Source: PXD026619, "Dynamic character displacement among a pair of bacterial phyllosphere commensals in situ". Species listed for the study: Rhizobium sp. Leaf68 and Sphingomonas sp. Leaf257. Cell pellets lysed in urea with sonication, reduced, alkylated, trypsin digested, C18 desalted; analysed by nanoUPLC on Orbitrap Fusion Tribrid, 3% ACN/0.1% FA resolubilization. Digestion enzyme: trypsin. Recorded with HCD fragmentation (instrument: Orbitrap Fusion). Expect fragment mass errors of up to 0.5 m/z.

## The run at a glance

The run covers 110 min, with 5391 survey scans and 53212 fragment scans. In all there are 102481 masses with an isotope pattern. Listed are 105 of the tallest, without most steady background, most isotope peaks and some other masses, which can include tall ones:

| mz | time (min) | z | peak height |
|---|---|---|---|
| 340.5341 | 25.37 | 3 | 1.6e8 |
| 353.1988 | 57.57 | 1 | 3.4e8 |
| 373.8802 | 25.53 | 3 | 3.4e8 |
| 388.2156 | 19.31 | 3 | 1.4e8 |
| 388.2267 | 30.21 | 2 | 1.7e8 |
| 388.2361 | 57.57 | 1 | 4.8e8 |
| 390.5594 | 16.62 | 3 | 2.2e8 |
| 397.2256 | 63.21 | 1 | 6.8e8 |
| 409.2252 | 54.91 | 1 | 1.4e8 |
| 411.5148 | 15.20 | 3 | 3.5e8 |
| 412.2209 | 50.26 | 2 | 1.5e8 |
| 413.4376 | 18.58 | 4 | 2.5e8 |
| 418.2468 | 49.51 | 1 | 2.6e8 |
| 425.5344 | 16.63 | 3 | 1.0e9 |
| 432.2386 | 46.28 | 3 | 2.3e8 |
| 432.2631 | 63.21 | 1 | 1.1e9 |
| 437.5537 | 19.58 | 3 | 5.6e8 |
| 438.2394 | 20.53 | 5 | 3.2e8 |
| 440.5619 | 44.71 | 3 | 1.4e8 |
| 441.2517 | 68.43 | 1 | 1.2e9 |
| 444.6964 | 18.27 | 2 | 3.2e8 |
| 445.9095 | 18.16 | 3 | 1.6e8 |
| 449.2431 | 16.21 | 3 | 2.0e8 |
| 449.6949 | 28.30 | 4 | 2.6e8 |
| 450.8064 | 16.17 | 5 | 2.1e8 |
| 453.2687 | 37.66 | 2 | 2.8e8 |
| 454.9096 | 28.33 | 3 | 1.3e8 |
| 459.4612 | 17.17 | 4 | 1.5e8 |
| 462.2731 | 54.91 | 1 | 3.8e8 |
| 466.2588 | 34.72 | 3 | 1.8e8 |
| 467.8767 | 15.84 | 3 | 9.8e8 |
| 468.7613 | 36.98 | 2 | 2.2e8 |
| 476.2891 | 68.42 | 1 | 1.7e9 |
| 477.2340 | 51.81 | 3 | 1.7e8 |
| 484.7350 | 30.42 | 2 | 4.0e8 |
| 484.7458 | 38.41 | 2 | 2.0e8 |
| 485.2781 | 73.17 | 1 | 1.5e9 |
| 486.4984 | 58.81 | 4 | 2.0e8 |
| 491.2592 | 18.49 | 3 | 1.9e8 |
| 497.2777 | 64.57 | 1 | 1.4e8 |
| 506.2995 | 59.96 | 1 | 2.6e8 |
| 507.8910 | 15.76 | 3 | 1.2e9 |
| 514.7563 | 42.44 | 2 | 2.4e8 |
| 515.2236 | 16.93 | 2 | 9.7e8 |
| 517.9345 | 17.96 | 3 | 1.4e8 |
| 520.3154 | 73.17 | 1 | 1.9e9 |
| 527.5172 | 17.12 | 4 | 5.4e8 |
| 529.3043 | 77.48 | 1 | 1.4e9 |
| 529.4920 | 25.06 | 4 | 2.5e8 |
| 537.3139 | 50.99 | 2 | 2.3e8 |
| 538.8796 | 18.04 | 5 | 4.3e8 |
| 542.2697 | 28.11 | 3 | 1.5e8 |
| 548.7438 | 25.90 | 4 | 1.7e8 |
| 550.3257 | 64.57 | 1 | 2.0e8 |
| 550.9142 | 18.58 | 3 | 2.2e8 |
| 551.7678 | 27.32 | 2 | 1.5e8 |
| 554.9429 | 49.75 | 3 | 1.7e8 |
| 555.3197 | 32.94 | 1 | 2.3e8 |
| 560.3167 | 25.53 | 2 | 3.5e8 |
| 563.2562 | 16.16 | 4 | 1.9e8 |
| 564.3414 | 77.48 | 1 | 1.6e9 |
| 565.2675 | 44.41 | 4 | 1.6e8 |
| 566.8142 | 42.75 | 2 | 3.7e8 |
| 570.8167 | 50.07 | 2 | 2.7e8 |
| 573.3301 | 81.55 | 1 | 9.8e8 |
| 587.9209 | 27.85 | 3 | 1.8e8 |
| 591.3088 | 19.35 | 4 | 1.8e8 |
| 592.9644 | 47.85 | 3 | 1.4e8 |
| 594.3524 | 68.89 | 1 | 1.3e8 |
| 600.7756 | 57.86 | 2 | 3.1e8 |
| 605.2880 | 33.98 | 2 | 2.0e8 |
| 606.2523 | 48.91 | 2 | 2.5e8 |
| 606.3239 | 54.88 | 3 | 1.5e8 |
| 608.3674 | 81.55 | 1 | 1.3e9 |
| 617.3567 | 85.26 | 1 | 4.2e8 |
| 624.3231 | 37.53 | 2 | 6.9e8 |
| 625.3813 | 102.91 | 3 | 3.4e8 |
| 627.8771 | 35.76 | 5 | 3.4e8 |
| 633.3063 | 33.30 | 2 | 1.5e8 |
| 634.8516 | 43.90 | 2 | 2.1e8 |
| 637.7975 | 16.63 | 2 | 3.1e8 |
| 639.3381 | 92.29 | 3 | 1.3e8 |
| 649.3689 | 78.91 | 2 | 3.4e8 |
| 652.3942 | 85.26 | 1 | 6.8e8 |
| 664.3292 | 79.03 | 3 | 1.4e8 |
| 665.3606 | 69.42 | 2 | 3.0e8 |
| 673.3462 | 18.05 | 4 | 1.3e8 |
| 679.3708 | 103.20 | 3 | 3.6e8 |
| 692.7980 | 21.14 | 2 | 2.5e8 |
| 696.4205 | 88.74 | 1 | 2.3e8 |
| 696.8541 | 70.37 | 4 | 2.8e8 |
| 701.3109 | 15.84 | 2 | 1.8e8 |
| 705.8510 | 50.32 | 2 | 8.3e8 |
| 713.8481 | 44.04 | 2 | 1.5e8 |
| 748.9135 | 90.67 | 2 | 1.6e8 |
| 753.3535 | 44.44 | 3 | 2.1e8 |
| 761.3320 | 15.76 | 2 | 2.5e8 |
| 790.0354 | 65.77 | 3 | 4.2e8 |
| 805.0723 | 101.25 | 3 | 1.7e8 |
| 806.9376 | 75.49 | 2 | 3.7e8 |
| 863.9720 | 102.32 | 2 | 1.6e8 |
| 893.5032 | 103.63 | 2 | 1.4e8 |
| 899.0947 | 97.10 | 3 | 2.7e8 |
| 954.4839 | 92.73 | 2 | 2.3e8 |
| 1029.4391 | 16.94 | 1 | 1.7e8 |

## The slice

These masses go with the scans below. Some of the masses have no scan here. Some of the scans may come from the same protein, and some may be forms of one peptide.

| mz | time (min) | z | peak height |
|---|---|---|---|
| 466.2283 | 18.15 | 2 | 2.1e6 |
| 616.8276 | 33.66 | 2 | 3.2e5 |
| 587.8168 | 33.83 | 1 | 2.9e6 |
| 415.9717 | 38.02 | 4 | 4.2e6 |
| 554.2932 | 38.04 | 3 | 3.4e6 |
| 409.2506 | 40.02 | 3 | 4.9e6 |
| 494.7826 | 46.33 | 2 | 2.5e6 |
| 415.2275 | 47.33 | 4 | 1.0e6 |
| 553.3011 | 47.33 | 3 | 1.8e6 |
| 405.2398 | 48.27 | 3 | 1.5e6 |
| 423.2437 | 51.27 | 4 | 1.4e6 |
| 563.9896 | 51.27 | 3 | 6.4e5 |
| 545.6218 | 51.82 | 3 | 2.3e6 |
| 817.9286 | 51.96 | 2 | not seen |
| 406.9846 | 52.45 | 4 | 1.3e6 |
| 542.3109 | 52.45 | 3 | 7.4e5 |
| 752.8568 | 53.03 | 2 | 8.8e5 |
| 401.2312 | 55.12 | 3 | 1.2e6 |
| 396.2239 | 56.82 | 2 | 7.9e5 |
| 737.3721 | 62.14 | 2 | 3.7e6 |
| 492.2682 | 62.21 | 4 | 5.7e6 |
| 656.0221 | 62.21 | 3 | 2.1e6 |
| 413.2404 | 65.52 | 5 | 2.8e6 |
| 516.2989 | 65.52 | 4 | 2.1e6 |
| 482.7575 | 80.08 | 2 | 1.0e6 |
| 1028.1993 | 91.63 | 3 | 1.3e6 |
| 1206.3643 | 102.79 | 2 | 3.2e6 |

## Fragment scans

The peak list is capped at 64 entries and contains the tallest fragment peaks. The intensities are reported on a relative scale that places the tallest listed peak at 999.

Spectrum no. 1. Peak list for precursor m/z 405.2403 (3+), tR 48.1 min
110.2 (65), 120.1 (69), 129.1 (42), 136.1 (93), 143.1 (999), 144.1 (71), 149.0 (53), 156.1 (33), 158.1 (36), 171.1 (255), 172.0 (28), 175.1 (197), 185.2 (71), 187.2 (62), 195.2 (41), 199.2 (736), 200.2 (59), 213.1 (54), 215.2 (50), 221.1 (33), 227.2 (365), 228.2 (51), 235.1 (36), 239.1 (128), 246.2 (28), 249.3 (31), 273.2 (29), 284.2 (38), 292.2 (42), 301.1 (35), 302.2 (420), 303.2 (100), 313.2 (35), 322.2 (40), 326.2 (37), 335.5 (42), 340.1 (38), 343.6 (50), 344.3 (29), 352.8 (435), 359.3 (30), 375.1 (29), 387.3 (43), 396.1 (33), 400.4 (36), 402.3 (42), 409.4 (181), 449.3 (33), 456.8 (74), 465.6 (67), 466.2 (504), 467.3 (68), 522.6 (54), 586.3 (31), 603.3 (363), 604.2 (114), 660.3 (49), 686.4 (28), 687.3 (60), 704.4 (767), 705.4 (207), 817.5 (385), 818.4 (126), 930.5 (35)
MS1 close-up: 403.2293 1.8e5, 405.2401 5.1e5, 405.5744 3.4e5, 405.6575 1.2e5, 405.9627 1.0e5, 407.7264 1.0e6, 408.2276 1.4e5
Best candidate: AVLLITHYQR, 99%
From: Cysteine desulfurase (sufC, A0A147IWG6, Sphingomonas sanguinis)
Annotated peaks:
| m/z | ion |
|---|---|
| 175.1 | y1 |
| 303.2 | y2 |
| 466.2 | y3 |
| 603.3 | y4 |
| 302.2 | y4++ |
| 704.4 | y5 |
| 352.8 | y5++ |
| 817.5 | y6 |
| 409.4 | y6++ |
| 930.5 | y7 |
| 171.1 | b2 |
| 284.2 | b3 |
| 199.2 | b4++ |
| 158.1 | y1-NH3 |
| 586.3 | y4-NH3 |
| 143.1 | a2 |
| 136.1 | immonium Y |
| 467.3 | y3 13C |
| 604.2 | y4 13C |
| 705.4 | y5 13C |
| 818.4 | y6 13C |

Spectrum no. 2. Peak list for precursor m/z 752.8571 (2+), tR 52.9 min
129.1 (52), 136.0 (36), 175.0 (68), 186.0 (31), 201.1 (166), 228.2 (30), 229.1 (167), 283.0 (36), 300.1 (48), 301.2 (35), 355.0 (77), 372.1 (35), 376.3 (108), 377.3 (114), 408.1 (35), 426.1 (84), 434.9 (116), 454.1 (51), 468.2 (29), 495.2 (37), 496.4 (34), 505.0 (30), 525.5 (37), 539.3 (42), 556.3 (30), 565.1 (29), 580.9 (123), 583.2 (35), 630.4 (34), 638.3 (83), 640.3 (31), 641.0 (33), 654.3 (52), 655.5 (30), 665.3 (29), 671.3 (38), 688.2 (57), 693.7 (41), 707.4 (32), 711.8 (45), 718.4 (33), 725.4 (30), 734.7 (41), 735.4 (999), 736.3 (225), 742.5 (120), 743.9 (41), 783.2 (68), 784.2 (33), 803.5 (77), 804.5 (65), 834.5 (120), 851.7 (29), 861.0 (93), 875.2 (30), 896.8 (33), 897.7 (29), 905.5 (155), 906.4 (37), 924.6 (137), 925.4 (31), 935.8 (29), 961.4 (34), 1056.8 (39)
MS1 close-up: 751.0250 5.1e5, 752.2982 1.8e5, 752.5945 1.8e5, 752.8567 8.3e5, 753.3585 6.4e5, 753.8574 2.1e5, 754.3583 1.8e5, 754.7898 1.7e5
Best candidate: DLANGEAVPFDGSGR, 99%
From: Division/cell wall cluster transcriptional repressor MraZ (N4G62_11660, A0ABU5LRY5, Sphingomonas sanguinis)
Annotated peaks:
| m/z | ion |
|---|---|
| 175.0 | y1 |
| 376.3 | y4 |
| 638.3 | y6 |
| 735.4 | y7 |
| 834.5 | y8 |
| 905.5 | y9 |
| 229.1 | b2 |
| 300.1 | b3 |
| 671.3 | b7 |
| 718.4 | y7-NH3 |
| 454.1 | b5-NH3 |
| 583.2 | b6-NH3 |
| 654.3 | b7-NH3 |
| 201.1 | a2 |
| 743.9 | parent-H2O++ |
| 736.3 | y7 13C |
| 906.4 | y9 13C |

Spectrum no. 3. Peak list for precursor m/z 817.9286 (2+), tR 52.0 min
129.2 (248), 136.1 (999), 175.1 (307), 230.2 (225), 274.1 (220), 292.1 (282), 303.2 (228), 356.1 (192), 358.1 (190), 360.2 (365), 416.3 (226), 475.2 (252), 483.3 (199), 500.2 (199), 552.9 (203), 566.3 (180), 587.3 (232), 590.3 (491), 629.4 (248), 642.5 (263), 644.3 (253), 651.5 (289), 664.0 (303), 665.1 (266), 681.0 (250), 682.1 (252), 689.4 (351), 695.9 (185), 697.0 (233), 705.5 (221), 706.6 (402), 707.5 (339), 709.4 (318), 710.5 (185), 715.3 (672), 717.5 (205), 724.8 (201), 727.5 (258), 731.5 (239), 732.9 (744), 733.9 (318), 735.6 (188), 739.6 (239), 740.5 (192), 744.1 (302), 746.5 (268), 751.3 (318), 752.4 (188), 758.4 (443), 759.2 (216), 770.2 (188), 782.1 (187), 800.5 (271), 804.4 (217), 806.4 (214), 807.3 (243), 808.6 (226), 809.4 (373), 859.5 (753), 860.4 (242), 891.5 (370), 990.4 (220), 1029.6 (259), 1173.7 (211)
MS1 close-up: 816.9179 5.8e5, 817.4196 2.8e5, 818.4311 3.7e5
Best candidate: GLYQGSGIGLVDDKGR, 99%
From: Division/cell wall cluster transcriptional repressor MraZ (N4G62_11660, A0ABU5LRY5, Sphingomonas sanguinis)
Annotated peaks:
| m/z | ion |
|---|---|
| 175.1 | y1 |
| 360.2 | y3 |
| 475.2 | y4 |
| 590.3 | y5 |
| 689.4 | y6 |
| 859.5 | y8 |
| 1029.6 | y10 |
| 1173.7 | y12 |
| 587.3 | y12++ |
| 651.5 | y13++ |
| 732.9 | y14++ |
| 758.4 | b8-H2O |
| 136.1 | immonium Y |
| 759.2 | b8-H2O 13C |
| 860.4 | y8 13C |

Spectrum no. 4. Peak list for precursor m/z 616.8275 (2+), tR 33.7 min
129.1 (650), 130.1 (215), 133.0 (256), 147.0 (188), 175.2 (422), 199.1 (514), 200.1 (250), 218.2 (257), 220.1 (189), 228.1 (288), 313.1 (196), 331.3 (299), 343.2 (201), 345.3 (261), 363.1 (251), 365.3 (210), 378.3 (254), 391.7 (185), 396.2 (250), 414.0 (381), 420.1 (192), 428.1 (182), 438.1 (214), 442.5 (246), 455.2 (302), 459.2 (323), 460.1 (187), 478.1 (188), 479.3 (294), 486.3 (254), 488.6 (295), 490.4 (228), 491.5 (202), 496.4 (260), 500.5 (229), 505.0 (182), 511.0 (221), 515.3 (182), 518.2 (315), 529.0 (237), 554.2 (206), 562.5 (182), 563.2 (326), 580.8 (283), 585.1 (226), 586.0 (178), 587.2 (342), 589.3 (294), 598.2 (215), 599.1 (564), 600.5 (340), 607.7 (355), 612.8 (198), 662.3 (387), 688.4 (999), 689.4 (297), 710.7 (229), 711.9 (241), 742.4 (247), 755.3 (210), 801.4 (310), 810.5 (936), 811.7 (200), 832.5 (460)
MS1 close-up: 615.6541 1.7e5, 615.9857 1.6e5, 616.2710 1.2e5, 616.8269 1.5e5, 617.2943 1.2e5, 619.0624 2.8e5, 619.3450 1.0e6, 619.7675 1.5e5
Best candidate: EGGSTITQQLAK, 95%
From: Penicillin-binding protein (SB4_03800, A0A147J1W1, Sphingomonas sanguinis)
Annotated peaks:
| m/z | ion |
|---|---|
| 147.0 | y1 |
| 218.2 | y2 |
| 459.2 | y4 |
| 587.2 | y5 |
| 688.4 | y6 |
| 801.4 | y7 |
| 129.1 | y1-H2O |
| 313.1 | b4-H2O |
| 414.0 | b5-H2O |
| 331.3 | y3 or b4 |
| 607.7 | parent-H2O++ |
| 689.4 | y6 13C |

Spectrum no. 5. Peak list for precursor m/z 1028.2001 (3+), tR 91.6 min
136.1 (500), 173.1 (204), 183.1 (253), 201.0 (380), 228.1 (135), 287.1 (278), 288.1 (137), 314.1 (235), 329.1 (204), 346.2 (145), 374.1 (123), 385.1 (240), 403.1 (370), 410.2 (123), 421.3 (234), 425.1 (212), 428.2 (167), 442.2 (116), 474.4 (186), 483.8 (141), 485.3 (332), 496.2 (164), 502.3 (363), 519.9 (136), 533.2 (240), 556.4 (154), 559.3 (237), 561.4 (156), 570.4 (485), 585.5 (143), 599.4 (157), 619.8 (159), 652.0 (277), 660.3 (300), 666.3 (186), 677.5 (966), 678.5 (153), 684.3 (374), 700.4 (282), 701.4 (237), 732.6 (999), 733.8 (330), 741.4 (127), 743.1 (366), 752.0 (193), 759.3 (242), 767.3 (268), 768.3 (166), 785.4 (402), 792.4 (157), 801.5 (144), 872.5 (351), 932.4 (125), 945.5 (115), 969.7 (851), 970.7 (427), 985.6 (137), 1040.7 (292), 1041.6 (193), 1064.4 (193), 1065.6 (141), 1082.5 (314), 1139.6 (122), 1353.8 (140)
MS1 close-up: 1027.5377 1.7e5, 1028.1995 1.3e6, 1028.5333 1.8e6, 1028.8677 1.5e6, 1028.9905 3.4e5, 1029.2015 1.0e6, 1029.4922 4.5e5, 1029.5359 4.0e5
Best candidate: GVFVASQEASRYMGEGSRIINIGSVVAER, 25% or DGAIREEIASIAANM[Oxidation]VALTALNEGPSSPIR, 10%
Annotated peaks for the leading candidate:
| m/z | ion |
|---|---|
| 660.3 | y6 |
| 403.1 | b4 |
| 561.4 | b6 |
| 752.0 | b21+++ |
| 556.4 | y5-NH3 |
| 700.4 | y7-NH3 |
| 1040.7 | y10-NH3 |
| 385.1 | b4-H2O |
| 801.5 | b8-NH3 |
| 872.5 | b9-NH3 |
| 474.4 | y4 or b5 |
| 136.1 | immonium Y |
| 1041.6 | y10-NH3 13C |

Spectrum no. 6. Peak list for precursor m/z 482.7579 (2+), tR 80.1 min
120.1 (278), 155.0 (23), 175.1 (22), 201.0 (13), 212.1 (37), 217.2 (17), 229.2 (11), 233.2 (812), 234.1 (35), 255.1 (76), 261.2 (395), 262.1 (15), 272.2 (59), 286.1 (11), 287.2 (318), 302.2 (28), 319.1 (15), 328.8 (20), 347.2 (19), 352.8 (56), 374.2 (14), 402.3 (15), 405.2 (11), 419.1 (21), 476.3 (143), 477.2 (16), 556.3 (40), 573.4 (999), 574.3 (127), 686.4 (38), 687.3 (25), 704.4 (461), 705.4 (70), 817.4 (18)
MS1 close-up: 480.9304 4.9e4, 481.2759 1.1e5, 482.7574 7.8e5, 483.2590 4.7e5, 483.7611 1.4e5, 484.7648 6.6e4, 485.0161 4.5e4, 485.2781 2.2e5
Best candidate: FIMPGFPR, 99%
From: Division/cell wall cluster transcriptional repressor MraZ (N4G62_11660, A0ABU5LRY5, Sphingomonas sanguinis)
Annotated peaks:
| m/z | ion |
|---|---|
| 175.1 | y1 |
| 272.2 | y2 |
| 419.1 | y3 |
| 476.3 | y4 |
| 573.4 | y5 |
| 287.2 | y5++ |
| 704.4 | y6 |
| 352.8 | y6++ |
| 261.2 | b2 |
| 255.1 | y2-NH3 |
| 556.3 | y5-NH3 |
| 686.4 | y6-H2O |
| 374.2 | b3-H2O |
| 233.2 | a2 |
| 477.2 | y4 13C |
| 574.3 | y5 13C |
| 705.4 | y6 13C |

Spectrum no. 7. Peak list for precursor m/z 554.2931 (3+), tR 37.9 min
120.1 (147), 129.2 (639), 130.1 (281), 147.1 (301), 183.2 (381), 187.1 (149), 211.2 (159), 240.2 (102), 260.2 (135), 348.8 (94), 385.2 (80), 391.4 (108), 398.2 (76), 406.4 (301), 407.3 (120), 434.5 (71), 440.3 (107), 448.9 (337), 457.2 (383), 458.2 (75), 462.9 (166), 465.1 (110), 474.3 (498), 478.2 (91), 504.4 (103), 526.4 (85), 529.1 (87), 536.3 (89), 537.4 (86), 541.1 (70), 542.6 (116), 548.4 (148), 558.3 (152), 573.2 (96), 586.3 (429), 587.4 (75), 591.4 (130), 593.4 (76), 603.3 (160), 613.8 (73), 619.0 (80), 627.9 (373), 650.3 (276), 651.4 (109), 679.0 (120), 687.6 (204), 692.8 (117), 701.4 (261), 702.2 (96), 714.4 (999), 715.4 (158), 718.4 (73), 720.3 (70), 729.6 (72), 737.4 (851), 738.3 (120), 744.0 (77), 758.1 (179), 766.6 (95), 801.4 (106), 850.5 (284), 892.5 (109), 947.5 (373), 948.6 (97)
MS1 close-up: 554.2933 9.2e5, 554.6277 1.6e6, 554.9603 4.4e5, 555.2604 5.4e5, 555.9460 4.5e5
Best candidate: GQRDEKPLSGGEFLK, 99%
From: Cysteine desulfurase (sufC, A0A147IWG6, Sphingomonas sanguinis)
Annotated peaks:
| m/z | ion |
|---|---|
| 147.1 | y1 |
| 260.2 | y2 |
| 407.3 | y3 |
| 536.3 | y4 |
| 593.4 | y5 |
| 650.3 | y6 |
| 737.4 | y7 |
| 850.5 | y8 |
| 947.5 | y9 |
| 474.3 | y9++ |
| 603.3 | y11++ |
| 457.2 | b4 |
| 586.3 | b5 |
| 714.4 | b6 |
| 406.4 | b7++ |
| 462.9 | b8++ |
| 627.9 | b12++ |
| 701.4 | b13++ |
| 758.1 | b14++ |
| 129.2 | y1-H2O |
| 729.6 | y13-H2O++ |
| 619.0 | b12-H2O++ |
| 558.3 | a5 |
| 548.4 | parent-H2O+++ |
| 120.1 | immonium F |
| 458.2 | b4 13C |
| 587.4 | b5 13C |
| 651.4 | y6 13C |
| 715.4 | b6 13C |
| 738.3 | y7 13C |
| 948.6 | y9 13C |

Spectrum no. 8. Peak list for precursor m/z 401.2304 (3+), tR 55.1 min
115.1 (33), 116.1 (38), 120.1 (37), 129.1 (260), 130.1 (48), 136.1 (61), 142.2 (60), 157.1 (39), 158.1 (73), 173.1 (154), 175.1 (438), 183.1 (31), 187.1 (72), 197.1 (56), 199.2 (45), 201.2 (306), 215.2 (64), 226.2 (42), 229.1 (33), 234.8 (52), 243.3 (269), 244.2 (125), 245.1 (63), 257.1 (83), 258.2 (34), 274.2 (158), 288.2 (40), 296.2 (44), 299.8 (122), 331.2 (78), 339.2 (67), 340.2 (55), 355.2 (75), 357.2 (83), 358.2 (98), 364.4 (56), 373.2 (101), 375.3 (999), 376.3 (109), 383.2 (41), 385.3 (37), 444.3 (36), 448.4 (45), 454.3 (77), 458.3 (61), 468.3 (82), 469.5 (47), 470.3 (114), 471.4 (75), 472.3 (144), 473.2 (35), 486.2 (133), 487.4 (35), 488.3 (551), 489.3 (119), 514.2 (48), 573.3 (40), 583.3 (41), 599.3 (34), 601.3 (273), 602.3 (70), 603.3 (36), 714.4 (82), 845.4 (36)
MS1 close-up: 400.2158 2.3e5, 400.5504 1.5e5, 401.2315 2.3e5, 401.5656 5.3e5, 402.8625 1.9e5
Best candidate: KMDLLLAANGR, 60% or LRSELDLAAGR via the M+1 peak, 10%
From: Dehydrogenase (A4A59_24735, A0A154IEM8, Rhizobium leguminosarum), if the peptide is right
Annotated peaks for the leading candidate:
| m/z | ion |
|---|---|
| 175.1 | y1 |
| 375.3 | b3 |
| 486.2 | b9++ |
| 157.1 | y1-H2O |
| 158.1 | y1-NH3 |
| 470.3 | b4-H2O |
| 488.3 | y5 or b4 |
| 601.3 | y6 or b5 |
| 714.4 | y7 or b6 |
| 376.3 | b3 13C |

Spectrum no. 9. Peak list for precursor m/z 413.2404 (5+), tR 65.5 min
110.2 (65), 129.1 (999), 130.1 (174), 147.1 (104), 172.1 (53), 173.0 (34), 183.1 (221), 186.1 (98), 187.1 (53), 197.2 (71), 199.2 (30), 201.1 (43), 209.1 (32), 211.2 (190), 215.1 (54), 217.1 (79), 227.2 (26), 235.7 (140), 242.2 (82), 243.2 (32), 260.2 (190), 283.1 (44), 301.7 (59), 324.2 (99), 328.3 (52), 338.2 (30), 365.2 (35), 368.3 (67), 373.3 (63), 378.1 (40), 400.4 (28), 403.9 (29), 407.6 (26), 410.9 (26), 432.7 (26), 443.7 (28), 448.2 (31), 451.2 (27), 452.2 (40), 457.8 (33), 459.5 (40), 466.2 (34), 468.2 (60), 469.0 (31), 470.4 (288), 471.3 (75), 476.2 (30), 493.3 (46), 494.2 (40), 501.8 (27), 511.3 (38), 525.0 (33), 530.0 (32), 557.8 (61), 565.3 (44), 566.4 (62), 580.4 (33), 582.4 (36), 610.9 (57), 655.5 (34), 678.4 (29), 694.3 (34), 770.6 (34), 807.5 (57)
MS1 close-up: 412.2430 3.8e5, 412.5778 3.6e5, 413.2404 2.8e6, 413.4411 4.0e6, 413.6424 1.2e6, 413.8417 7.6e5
Best candidate: MLKIENLHAEIDGKPILK, 99%
From: Cysteine desulfurase (sufC, A0A147IWG6, Sphingomonas sanguinis)
Annotated peaks:
| m/z | ion |
|---|---|
| 147.1 | y1 |
| 260.2 | y2 |
| 470.4 | y4 |
| 235.7 | y4++ |
| 655.5 | y6 |
| 770.6 | y7 |
| 610.9 | y11++ |
| 129.1 | y1-H2O |
| 242.2 | y2-H2O |
| 580.4 | y5-H2O |
| 227.2 | b2-H2O |
| 217.1 | a2 |
| 471.3 | y4 13C |

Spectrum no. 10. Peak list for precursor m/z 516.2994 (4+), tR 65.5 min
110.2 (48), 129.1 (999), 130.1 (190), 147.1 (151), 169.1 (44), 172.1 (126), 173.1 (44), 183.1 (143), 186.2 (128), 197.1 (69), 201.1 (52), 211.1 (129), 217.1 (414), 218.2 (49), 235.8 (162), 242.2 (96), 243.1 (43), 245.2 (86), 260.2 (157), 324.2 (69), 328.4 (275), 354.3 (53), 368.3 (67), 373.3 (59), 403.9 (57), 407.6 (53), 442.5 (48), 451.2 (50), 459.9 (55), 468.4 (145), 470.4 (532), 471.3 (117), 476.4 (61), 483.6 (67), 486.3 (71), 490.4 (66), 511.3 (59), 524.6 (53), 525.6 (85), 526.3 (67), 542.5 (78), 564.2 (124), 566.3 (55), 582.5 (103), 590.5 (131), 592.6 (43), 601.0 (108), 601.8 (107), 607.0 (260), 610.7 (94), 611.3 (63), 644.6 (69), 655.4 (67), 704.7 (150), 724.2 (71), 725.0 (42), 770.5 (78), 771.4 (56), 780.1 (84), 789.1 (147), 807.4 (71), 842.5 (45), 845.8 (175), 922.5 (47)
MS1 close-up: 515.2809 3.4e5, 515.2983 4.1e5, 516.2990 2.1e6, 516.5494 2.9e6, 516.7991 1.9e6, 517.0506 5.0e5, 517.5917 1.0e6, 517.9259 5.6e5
The same neutral mass as scan 9, in a different charge state and at about the same time. Recurring here: scan 9's y1, y2, y4, y4++, y6, y7 and y11++.
Best candidate: MLKIENLHAEIDGKPILK, 99%
From: Cysteine desulfurase (sufC, A0A147IWG6, Sphingomonas sanguinis)
Annotated peaks:
| m/z | ion |
|---|---|
| 147.1 | y1 |
| 260.2 | y2 |
| 470.4 | y4 |
| 235.8 | y4++ |
| 655.4 | y6 |
| 328.4 | y6++ |
| 770.5 | y7 |
| 542.5 | y10++ |
| 610.7 | y11++ |
| 789.1 | y14++ |
| 607.0 | y16+++ |
| 245.2 | b2 |
| 486.3 | b4 |
| 842.5 | b7 |
| 590.5 | b10++ |
| 704.7 | b12++ |
| 129.1 | y1-H2O |
| 242.2 | y2-H2O |
| 780.1 | y14-H2O++ |
| 468.4 | b4-H2O |
| 217.1 | a2 |
| 564.2 | y15+++ or b15+++ |
| 845.8 | y15++ or b15++ |
| 110.2 | immonium H |
| 471.3 | y4 13C |

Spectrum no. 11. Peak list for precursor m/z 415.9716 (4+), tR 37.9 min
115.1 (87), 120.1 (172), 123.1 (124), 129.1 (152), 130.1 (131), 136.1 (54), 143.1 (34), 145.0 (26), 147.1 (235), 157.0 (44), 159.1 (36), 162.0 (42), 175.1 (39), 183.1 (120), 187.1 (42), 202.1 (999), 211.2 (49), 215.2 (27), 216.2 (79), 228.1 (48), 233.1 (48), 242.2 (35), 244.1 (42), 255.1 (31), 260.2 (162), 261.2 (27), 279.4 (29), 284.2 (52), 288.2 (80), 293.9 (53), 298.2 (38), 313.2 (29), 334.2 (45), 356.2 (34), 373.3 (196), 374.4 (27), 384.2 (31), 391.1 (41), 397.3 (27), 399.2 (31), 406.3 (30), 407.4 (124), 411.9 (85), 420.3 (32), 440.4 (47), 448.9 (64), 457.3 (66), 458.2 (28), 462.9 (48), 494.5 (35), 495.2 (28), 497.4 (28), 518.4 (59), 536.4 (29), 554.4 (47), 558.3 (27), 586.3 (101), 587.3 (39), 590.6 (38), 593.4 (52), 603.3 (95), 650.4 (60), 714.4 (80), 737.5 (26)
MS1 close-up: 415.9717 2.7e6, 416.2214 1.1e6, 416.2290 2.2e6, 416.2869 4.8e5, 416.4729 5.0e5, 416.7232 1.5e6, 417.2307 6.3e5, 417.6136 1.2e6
Same neutral mass as scan 7, at another charge and at about the same time. Recurring here: that scan's y1, y2, y3, y4, y5, y6, y7 and y11++.
Best candidate: GQRDEKPLSGGEFLK, 99%
From: Cysteine desulfurase (sufC, A0A147IWG6, Sphingomonas sanguinis)
Annotated peaks:
| m/z | ion |
|---|---|
| 147.1 | y1 |
| 260.2 | y2 |
| 407.4 | y3 |
| 536.4 | y4 |
| 593.4 | y5 |
| 650.4 | y6 |
| 737.5 | y7 |
| 603.3 | y11++ |
| 457.3 | b4 |
| 586.3 | b5 |
| 714.4 | b6 |
| 129.1 | y1-H2O |
| 242.2 | y2-H2O |
| 518.4 | y4-H2O |
| 411.9 | parent-H2O++++ |
| 120.1 | immonium F |
| 458.2 | b4 13C |
| 587.3 | b5 13C |

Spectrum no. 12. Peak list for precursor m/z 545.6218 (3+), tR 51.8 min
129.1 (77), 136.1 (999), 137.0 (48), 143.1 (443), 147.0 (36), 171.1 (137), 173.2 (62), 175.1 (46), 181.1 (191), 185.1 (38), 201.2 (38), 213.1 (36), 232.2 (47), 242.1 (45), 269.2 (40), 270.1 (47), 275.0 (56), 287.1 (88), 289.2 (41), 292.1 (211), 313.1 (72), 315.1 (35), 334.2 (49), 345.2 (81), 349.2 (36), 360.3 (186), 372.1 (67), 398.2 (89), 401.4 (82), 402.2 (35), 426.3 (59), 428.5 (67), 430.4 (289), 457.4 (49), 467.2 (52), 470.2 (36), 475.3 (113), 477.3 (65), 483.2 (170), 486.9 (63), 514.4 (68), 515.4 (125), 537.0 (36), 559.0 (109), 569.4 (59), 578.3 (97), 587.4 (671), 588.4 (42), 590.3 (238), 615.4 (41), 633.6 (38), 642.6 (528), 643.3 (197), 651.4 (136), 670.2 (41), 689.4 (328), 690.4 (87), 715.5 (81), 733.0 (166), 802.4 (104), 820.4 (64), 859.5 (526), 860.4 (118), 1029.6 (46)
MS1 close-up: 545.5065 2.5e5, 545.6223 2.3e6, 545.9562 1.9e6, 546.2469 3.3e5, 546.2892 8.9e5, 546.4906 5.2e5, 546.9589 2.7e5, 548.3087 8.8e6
The same neutral mass as scan 3, in a different charge state and at about the same time. The peaks in common include scan 3's y4, y5, y6, y8, y10, y12++, y13++ and y14++.
Best candidate: GLYQGSGIGLVDDKGR, 99%
From: Division/cell wall cluster transcriptional repressor MraZ (N4G62_11660, A0ABU5LRY5, Sphingomonas sanguinis)
Annotated peaks:
| m/z | ion |
|---|---|
| 175.1 | y1 |
| 232.2 | y2 |
| 360.3 | y3 |
| 475.3 | y4 |
| 590.3 | y5 |
| 689.4 | y6 |
| 345.2 | y6++ |
| 802.4 | y7 |
| 859.5 | y8 |
| 430.4 | y8++ |
| 486.9 | y9++ |
| 1029.6 | y10 |
| 515.4 | y10++ |
| 559.0 | y11++ |
| 587.4 | y12++ |
| 651.4 | y13++ |
| 733.0 | y14++ |
| 171.1 | b2 |
| 334.2 | b3 |
| 642.6 | y13-H2O++ |
| 514.4 | b11-H2O++ |
| 143.1 | a2 |
| 578.3 | a6 or y12-H2O++ |
| 136.1 | immonium Y |
| 690.4 | y6 13C |
| 860.4 | y8 13C |

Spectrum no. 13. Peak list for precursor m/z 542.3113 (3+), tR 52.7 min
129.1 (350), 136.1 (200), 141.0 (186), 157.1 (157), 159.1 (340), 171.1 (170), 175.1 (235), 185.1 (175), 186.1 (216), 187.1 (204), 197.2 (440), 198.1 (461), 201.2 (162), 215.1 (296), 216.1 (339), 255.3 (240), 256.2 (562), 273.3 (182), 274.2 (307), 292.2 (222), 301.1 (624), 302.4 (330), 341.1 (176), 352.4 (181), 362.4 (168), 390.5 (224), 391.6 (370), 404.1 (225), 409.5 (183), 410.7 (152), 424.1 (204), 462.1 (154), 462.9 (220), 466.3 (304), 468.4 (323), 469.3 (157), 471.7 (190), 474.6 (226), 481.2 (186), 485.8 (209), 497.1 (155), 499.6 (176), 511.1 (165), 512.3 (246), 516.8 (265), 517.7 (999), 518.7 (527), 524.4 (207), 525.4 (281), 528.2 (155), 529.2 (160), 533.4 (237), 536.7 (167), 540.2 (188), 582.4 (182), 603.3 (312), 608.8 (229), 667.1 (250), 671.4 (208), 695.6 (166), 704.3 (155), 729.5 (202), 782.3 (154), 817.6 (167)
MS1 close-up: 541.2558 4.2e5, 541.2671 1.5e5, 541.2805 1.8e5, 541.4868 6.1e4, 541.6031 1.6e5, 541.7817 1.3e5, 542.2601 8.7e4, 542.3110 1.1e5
Compared with scan 1, this peptide measures about 411.21 Da heavier. The peaks in common include scan 1's y1, y3, y4, y5 and y6. Shifted by that mass: scan 1's b2 to 582.4 (b6 here).
Best candidate: APDKAVLLITHYQR, 95%
From: Cysteine desulfurase (sufC, A0A147IWG6, Sphingomonas sanguinis)
Annotated peaks:
| m/z | ion |
|---|---|
| 175.1 | y1 |
| 466.3 | y3 |
| 603.3 | y4 |
| 704.3 | y5 |
| 817.6 | y6 |
| 671.4 | y11++ |
| 582.4 | b6 |
| 157.1 | y1-H2O |
| 141.0 | a2 |
| 256.2 | a3 |
| 136.1 | immonium Y |

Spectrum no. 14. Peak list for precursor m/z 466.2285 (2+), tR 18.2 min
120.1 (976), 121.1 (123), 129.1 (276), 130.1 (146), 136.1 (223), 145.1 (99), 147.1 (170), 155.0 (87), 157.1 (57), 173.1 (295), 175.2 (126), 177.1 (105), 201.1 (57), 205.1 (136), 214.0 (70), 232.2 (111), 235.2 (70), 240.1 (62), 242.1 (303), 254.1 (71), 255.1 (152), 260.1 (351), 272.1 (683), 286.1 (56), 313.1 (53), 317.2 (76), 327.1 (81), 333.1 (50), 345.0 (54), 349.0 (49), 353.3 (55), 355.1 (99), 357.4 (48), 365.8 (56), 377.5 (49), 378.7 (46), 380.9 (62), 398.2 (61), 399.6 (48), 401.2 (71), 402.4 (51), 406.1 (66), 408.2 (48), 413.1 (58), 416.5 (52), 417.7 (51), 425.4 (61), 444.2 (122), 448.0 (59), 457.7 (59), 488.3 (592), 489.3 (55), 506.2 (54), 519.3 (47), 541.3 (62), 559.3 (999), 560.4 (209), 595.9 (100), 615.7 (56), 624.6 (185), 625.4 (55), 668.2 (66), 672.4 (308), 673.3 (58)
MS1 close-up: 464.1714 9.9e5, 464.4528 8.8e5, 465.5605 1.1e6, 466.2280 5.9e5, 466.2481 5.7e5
Best candidate: DGSLASEPR, 99%
From: Cell envelope biogenesis protein TolA (N4G62_17340, A0ABU5LVQ0, Sphingomonas sanguinis)
Annotated peaks:
| m/z | ion |
|---|---|
| 175.2 | y1 |
| 272.1 | y2 |
| 401.2 | y3 |
| 488.3 | y4 |
| 559.3 | y5 |
| 672.4 | y6 |
| 173.1 | b2 |
| 260.1 | b3 |
| 444.2 | b5 |
| 157.1 | y1-H2O |
| 254.1 | y2-H2O |
| 255.1 | y2-NH3 |
| 541.3 | y5-H2O |
| 155.0 | b2-H2O |
| 242.1 | b3-H2O |
| 355.1 | b4-H2O |
| 145.1 | a2 |
| 232.2 | a3 |
| 489.3 | y4 13C |
| 560.4 | y5 13C |
| 673.3 | y6 13C |

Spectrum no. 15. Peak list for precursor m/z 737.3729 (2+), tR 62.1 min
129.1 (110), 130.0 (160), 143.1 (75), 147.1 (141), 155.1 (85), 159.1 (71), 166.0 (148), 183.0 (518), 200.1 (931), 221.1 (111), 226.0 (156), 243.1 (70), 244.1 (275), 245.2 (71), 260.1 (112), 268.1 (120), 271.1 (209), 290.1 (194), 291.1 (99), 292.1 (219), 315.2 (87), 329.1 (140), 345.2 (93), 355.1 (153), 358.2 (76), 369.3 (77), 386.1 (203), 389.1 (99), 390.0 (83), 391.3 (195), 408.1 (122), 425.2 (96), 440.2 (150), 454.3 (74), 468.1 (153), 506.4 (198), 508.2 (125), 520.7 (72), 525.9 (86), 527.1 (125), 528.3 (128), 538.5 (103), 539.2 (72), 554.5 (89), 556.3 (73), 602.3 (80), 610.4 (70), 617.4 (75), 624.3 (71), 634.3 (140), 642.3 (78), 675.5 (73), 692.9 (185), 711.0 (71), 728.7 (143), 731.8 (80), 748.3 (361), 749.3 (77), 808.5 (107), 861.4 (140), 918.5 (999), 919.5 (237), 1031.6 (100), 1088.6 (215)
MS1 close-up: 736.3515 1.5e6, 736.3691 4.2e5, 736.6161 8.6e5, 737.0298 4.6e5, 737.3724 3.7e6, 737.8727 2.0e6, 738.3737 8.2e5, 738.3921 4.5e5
Best candidate: AQADGLGLNQDMLK, 99%
From: Cysteine desulfurase (sufC, A0A147IWG6, Sphingomonas sanguinis)
Annotated peaks:
| m/z | ion |
|---|---|
| 147.1 | y1 |
| 260.1 | y2 |
| 391.3 | y3 |
| 506.4 | y4 |
| 634.3 | y5 |
| 748.3 | y6 |
| 861.4 | y7 |
| 918.5 | y8 |
| 1031.6 | y9 |
| 1088.6 | y10 |
| 602.3 | y11++ |
| 200.1 | b2 |
| 271.1 | b3 |
| 386.1 | b4 |
| 556.3 | b6 |
| 129.1 | y1-H2O |
| 617.4 | y5-NH3 |
| 183.0 | b2-NH3 |
| 369.3 | b4-NH3 |
| 425.2 | b5-H2O |
| 243.1 | a3 |
| 358.2 | a4 |
| 528.3 | a6 |
| 749.3 | y6 13C |
| 919.5 | y8 13C |

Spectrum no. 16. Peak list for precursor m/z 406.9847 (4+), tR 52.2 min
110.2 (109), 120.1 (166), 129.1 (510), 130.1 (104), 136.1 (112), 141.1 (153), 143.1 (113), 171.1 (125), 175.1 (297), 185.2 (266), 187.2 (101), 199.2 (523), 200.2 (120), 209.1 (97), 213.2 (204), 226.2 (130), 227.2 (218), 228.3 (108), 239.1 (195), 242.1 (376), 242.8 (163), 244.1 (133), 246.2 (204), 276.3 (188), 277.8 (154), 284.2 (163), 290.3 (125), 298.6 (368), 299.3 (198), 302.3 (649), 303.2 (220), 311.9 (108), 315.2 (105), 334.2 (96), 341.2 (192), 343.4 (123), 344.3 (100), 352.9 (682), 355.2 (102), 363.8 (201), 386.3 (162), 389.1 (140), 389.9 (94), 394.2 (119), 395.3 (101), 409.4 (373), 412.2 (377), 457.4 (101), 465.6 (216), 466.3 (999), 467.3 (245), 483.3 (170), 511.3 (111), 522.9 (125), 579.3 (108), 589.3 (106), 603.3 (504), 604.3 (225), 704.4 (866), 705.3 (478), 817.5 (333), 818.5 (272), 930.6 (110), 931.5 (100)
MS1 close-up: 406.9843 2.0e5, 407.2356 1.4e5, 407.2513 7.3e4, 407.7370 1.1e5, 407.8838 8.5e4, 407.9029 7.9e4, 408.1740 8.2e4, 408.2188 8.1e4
Same neutral mass as scan 13, at another charge and at about the same time. Recurring here: scan 13's y1, y3, y4, y5 and y6.
Best candidate: APDKAVLLITHYQR, 99%
From: Cysteine desulfurase (sufC, A0A147IWG6, Sphingomonas sanguinis)
Annotated peaks:
| m/z | ion |
|---|---|
| 175.1 | y1 |
| 303.2 | y2 |
| 466.3 | y3 |
| 603.3 | y4 |
| 302.3 | y4++ |
| 704.4 | y5 |
| 352.9 | y5++ |
| 817.5 | y6 |
| 409.4 | y6++ |
| 930.6 | y7 |
| 284.2 | b3 |
| 412.2 | b4 |
| 483.3 | b5 |
| 242.1 | b5++ |
| 394.2 | b4-H2O |
| 141.1 | a2 |
| 110.2 | immonium H |
| 136.1 | immonium Y |
| 467.3 | y3 13C |
| 604.3 | y4 13C |
| 705.3 | y5 13C |

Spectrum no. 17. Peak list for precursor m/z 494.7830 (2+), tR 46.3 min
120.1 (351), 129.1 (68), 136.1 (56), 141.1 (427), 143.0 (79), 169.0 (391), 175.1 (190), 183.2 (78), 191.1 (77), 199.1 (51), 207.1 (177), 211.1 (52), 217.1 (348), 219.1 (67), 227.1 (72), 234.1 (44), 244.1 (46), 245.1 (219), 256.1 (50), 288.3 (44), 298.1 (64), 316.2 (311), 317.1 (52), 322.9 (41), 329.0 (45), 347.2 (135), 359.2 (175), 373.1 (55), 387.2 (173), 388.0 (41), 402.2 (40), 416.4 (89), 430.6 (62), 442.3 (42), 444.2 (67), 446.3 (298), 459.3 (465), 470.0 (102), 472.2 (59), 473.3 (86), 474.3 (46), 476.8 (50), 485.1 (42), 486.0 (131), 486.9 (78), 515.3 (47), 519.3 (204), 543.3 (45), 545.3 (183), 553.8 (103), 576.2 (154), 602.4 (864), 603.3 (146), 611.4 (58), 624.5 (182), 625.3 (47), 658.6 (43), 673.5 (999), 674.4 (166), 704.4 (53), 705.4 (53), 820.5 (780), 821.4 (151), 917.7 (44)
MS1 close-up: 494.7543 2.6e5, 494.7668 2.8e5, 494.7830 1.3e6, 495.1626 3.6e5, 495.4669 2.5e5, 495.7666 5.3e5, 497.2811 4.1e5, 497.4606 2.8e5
Best candidate: APFAGVVTAR, 99%
From: Efflux RND transporter periplasmic adaptor subunit (N4G62_12750, A0ABU5LSH8, Sphingomonas sanguinis)
Annotated peaks:
| m/z | ion |
|---|---|
| 175.1 | y1 |
| 347.2 | y3 |
| 446.3 | y4 |
| 545.3 | y5 |
| 602.4 | y6 |
| 673.5 | y7 |
| 820.5 | y8 |
| 459.3 | y9++ |
| 169.0 | b2 |
| 316.2 | b3 |
| 387.2 | b4 |
| 444.2 | b5 |
| 543.3 | b6 |
| 298.1 | b3-H2O |
| 141.1 | a2 |
| 288.3 | a3 |
| 359.2 | a4 |
| 515.3 | a6 |
| 486.0 | parent-H2O++ |
| 120.1 | immonium F |
| 603.3 | y6 13C |
| 674.4 | y7 13C |
| 821.4 | y8 13C |

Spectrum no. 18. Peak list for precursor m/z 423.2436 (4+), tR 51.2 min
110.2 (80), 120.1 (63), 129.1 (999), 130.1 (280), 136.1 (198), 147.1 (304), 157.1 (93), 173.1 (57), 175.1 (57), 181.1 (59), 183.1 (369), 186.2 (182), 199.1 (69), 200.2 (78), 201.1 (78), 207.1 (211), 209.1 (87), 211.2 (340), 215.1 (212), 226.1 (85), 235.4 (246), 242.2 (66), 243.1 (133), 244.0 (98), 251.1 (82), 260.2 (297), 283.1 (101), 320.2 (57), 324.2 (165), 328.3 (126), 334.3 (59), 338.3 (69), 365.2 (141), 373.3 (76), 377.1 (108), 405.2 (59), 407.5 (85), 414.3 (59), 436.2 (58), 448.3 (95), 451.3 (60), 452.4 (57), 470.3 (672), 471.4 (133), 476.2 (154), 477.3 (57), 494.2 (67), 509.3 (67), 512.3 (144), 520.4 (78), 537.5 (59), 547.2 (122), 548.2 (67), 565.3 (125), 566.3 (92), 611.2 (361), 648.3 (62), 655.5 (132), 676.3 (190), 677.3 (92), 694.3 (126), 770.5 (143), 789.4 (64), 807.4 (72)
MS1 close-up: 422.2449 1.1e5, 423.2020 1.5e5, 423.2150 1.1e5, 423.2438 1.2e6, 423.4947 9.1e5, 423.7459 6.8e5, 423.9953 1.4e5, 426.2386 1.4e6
Relative to scan 9, the neutral mass is about 372.22 Da lighter. Shared peaks include that scan's y1, y2, y4, y6 and y7.
Best candidate: IENLHAEIDGKPILK, 99%
From: Cysteine desulfurase (sufC, A0A147IWG6, Sphingomonas sanguinis)
Annotated peaks:
| m/z | ion |
|---|---|
| 147.1 | y1 |
| 260.2 | y2 |
| 373.3 | y3 |
| 470.3 | y4 |
| 655.5 | y6 |
| 328.3 | y6++ |
| 770.5 | y7 |
| 243.1 | b2 |
| 807.4 | b7 |
| 129.1 | y1-H2O |
| 242.2 | y2-H2O |
| 215.1 | a2 |
| 611.2 | y11++ or b11++ |
| 110.2 | immonium H |
| 471.4 | y4 13C |

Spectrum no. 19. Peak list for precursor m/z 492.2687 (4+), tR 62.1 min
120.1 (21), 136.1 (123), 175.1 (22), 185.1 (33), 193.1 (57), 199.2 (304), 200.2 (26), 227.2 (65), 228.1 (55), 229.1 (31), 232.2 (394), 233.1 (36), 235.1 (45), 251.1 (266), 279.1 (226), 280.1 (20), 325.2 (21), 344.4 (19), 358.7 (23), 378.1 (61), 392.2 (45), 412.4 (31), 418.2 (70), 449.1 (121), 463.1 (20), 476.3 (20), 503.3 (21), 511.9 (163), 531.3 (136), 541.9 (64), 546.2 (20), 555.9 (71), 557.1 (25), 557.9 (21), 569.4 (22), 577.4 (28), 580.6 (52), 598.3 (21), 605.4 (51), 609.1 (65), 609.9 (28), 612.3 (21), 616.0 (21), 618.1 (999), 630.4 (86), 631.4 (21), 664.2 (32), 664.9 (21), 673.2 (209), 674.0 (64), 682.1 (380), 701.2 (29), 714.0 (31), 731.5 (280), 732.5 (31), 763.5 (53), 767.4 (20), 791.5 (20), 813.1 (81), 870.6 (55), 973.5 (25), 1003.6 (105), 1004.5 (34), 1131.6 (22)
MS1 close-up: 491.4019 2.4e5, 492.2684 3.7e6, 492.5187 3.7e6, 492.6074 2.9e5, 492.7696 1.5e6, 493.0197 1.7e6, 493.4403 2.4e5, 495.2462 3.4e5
Best candidate: LLDYVQPDRVHVLADGR, 99%
From: Cysteine desulfurase (sufC, A0A147IWG6, Sphingomonas sanguinis)
Annotated peaks:
| m/z | ion |
|---|---|
| 175.1 | y1 |
| 232.2 | y2 |
| 418.2 | y4 |
| 531.3 | y5 |
| 630.4 | y6 |
| 767.4 | y7 |
| 511.9 | y9++ |
| 569.4 | y10++ |
| 618.1 | y11++ |
| 682.1 | y12++ |
| 731.5 | y13++ |
| 813.1 | y14++ |
| 870.6 | y15++ |
| 227.2 | b2 |
| 199.2 | a2 |
| 673.2 | y12-H2O++ or y12-NH3++ |
| 136.1 | immonium Y |
| 631.4 | y6 13C |

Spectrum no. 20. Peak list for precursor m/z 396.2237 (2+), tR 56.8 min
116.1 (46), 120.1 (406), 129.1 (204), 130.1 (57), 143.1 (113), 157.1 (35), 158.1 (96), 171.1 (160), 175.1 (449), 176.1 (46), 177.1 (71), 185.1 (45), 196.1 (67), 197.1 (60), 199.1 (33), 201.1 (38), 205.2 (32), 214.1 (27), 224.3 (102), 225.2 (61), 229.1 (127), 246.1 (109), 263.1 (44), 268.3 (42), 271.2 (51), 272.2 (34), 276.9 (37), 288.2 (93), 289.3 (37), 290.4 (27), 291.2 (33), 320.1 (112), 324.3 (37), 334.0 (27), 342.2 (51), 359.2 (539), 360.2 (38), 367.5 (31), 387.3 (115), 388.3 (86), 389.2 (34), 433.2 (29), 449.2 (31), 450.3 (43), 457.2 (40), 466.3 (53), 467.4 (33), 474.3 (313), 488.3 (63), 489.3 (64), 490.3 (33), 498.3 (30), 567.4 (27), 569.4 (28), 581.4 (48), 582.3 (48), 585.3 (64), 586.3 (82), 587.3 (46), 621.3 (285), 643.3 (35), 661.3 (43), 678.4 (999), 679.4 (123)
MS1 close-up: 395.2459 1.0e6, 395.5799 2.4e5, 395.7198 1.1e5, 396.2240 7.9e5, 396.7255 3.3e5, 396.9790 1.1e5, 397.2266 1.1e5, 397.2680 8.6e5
Best candidate: LGFDLAR, 35% or IGFDLAR, 35% or GFIDLAR, 20%
From: Phenylalanine-4-hydroxylase (HKX05_14775, A0A7Y7QVU1, Sphingomonas sanguinis), if the peptide is right
Annotated peaks for the leading candidate:
| m/z | ion |
|---|---|
| 175.1 | y1 |
| 246.1 | y2 |
| 359.2 | y3 |
| 474.3 | y4 |
| 621.3 | y5 |
| 678.4 | y6 |
| 171.1 | b2 |
| 433.2 | b4 |
| 157.1 | y1-H2O |
| 158.1 | y1-NH3 |
| 229.1 | y2-NH3 |
| 457.2 | y4-NH3 |
| 661.3 | y6-NH3 |
| 143.1 | a2 |
| 387.3 | parent-H2O++ |
| 120.1 | immonium F |
| 360.2 | y3 13C |
| 679.4 | y6 13C |

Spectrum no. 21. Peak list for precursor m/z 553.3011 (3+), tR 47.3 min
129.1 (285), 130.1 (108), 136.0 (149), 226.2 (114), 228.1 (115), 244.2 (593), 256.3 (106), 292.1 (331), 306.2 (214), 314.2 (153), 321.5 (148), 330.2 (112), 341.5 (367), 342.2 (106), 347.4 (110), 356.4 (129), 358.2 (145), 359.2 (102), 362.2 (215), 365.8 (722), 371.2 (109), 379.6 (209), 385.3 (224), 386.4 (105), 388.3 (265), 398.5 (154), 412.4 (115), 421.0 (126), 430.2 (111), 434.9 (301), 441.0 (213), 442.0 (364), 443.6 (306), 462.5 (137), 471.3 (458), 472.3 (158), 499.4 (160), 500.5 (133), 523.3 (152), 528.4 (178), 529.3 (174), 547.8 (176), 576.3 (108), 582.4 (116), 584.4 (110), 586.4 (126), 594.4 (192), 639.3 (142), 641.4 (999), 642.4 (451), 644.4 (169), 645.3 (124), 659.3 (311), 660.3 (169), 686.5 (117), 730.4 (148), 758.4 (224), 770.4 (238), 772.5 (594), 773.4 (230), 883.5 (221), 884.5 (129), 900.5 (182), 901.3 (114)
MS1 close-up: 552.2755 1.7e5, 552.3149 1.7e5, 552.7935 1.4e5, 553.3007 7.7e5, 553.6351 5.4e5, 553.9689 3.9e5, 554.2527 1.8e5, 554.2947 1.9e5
Best candidate: KRNEMVQMGILNPK, 99%
From: Cysteine desulfurase (sufC, A0A147IWG6, Sphingomonas sanguinis)
Annotated peaks:
| m/z | ion |
|---|---|
| 244.2 | y2 |
| 358.2 | y3 |
| 471.3 | y4 |
| 584.4 | y5 |
| 641.4 | y6 |
| 772.5 | y7 |
| 900.5 | y8 |
| 659.3 | b5 |
| 330.2 | b5++ |
| 758.4 | b6 |
| 443.6 | b7++ |
| 594.4 | b10++ |
| 129.1 | y1-H2O |
| 226.2 | y2-H2O |
| 883.5 | y8-NH3 |
| 730.4 | a6 |
| 472.3 | y4 13C |
| 642.4 | y6 13C |
| 660.3 | b5 13C |
| 773.4 | y7 13C |
| 884.5 | y8-NH3 13C |
| 901.3 | y8 13C |

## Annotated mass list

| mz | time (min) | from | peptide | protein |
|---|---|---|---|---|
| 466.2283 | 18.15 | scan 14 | DGSLASEPR | Cell envelope biogenesis protein TolA (A0ABU5LVQ0) |
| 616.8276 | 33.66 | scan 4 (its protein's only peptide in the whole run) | EGGSTITQQLAK | Penicillin-binding protein (A0A147J1W1) (rests on one peptide) |
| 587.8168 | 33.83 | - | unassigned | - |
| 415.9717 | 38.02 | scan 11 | GQRDEKPLSGGEFLK | sufC |
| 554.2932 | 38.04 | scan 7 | GQRDEKPLSGGEFLK | sufC |
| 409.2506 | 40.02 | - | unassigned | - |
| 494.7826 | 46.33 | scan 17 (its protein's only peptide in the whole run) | APFAGVVTAR | Efflux RND transporter periplasmic adaptor subunit (A0ABU5LSH8) (rests on one peptide) |
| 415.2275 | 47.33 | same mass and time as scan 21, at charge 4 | KRNEMVQMGILNPK | sufC |
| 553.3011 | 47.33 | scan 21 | KRNEMVQMGILNPK | sufC |
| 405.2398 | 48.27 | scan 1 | AVLLITHYQR | sufC |
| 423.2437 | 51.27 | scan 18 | IENLHAEIDGKPILK | sufC |
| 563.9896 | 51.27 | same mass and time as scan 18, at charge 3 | IENLHAEIDGKPILK | sufC |
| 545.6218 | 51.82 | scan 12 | GLYQGSGIGLVDDKGR | Division/cell wall cluster transcriptional repressor MraZ (A0ABU5LRY5) |
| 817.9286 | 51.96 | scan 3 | GLYQGSGIGLVDDKGR | Division/cell wall cluster transcriptional repressor MraZ (A0ABU5LRY5) |
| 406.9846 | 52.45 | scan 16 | APDKAVLLITHYQR | sufC |
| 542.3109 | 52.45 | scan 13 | APDKAVLLITHYQR | sufC |
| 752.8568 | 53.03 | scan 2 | DLANGEAVPFDGSGR | Division/cell wall cluster transcriptional repressor MraZ (A0ABU5LRY5) |
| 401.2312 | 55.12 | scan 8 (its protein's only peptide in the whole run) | KMDLLLAANGR (uncertain) | Dehydrogenase (A0A154IEM8), if the peptide is right (rests on one peptide) |
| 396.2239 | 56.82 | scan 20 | LGFDLAR (only a guess) | Phenylalanine-4-hydroxylase (A0A7Y7QVU1), if the peptide is right |
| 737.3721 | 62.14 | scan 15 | AQADGLGLNQDMLK | sufC |
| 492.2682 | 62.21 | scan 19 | LLDYVQPDRVHVLADGR | sufC |
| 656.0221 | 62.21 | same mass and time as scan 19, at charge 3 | LLDYVQPDRVHVLADGR | sufC |
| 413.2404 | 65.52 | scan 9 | MLKIENLHAEIDGKPILK | sufC |
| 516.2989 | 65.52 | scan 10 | MLKIENLHAEIDGKPILK | sufC |
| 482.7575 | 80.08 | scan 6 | FIMPGFPR | Division/cell wall cluster transcriptional repressor MraZ (A0ABU5LRY5) |
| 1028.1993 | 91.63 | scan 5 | GVFVASQEASRYMGEGSRIINIGSVVAER (only a guess) | - |
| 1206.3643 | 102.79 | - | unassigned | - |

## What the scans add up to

- Scans 1, 7, 9, 10, 11, 13, 15, 16, 18, 19 and 21: 8 peptides of Cysteine desulfurase (sufC, A0A147IWG6, Sphingomonas sanguinis). These scans cover residues 1-18, 108-122, 126-139, 152-165 and 194-224 of its 250 residues.
- Scans 2, 3, 6 and 12: 3 peptides of Division/cell wall cluster transcriptional repressor MraZ (N4G62_11660, A0ABU5LRY5, Sphingomonas sanguinis). These scans cover residues 22-37 and 110-132 of its 183 residues.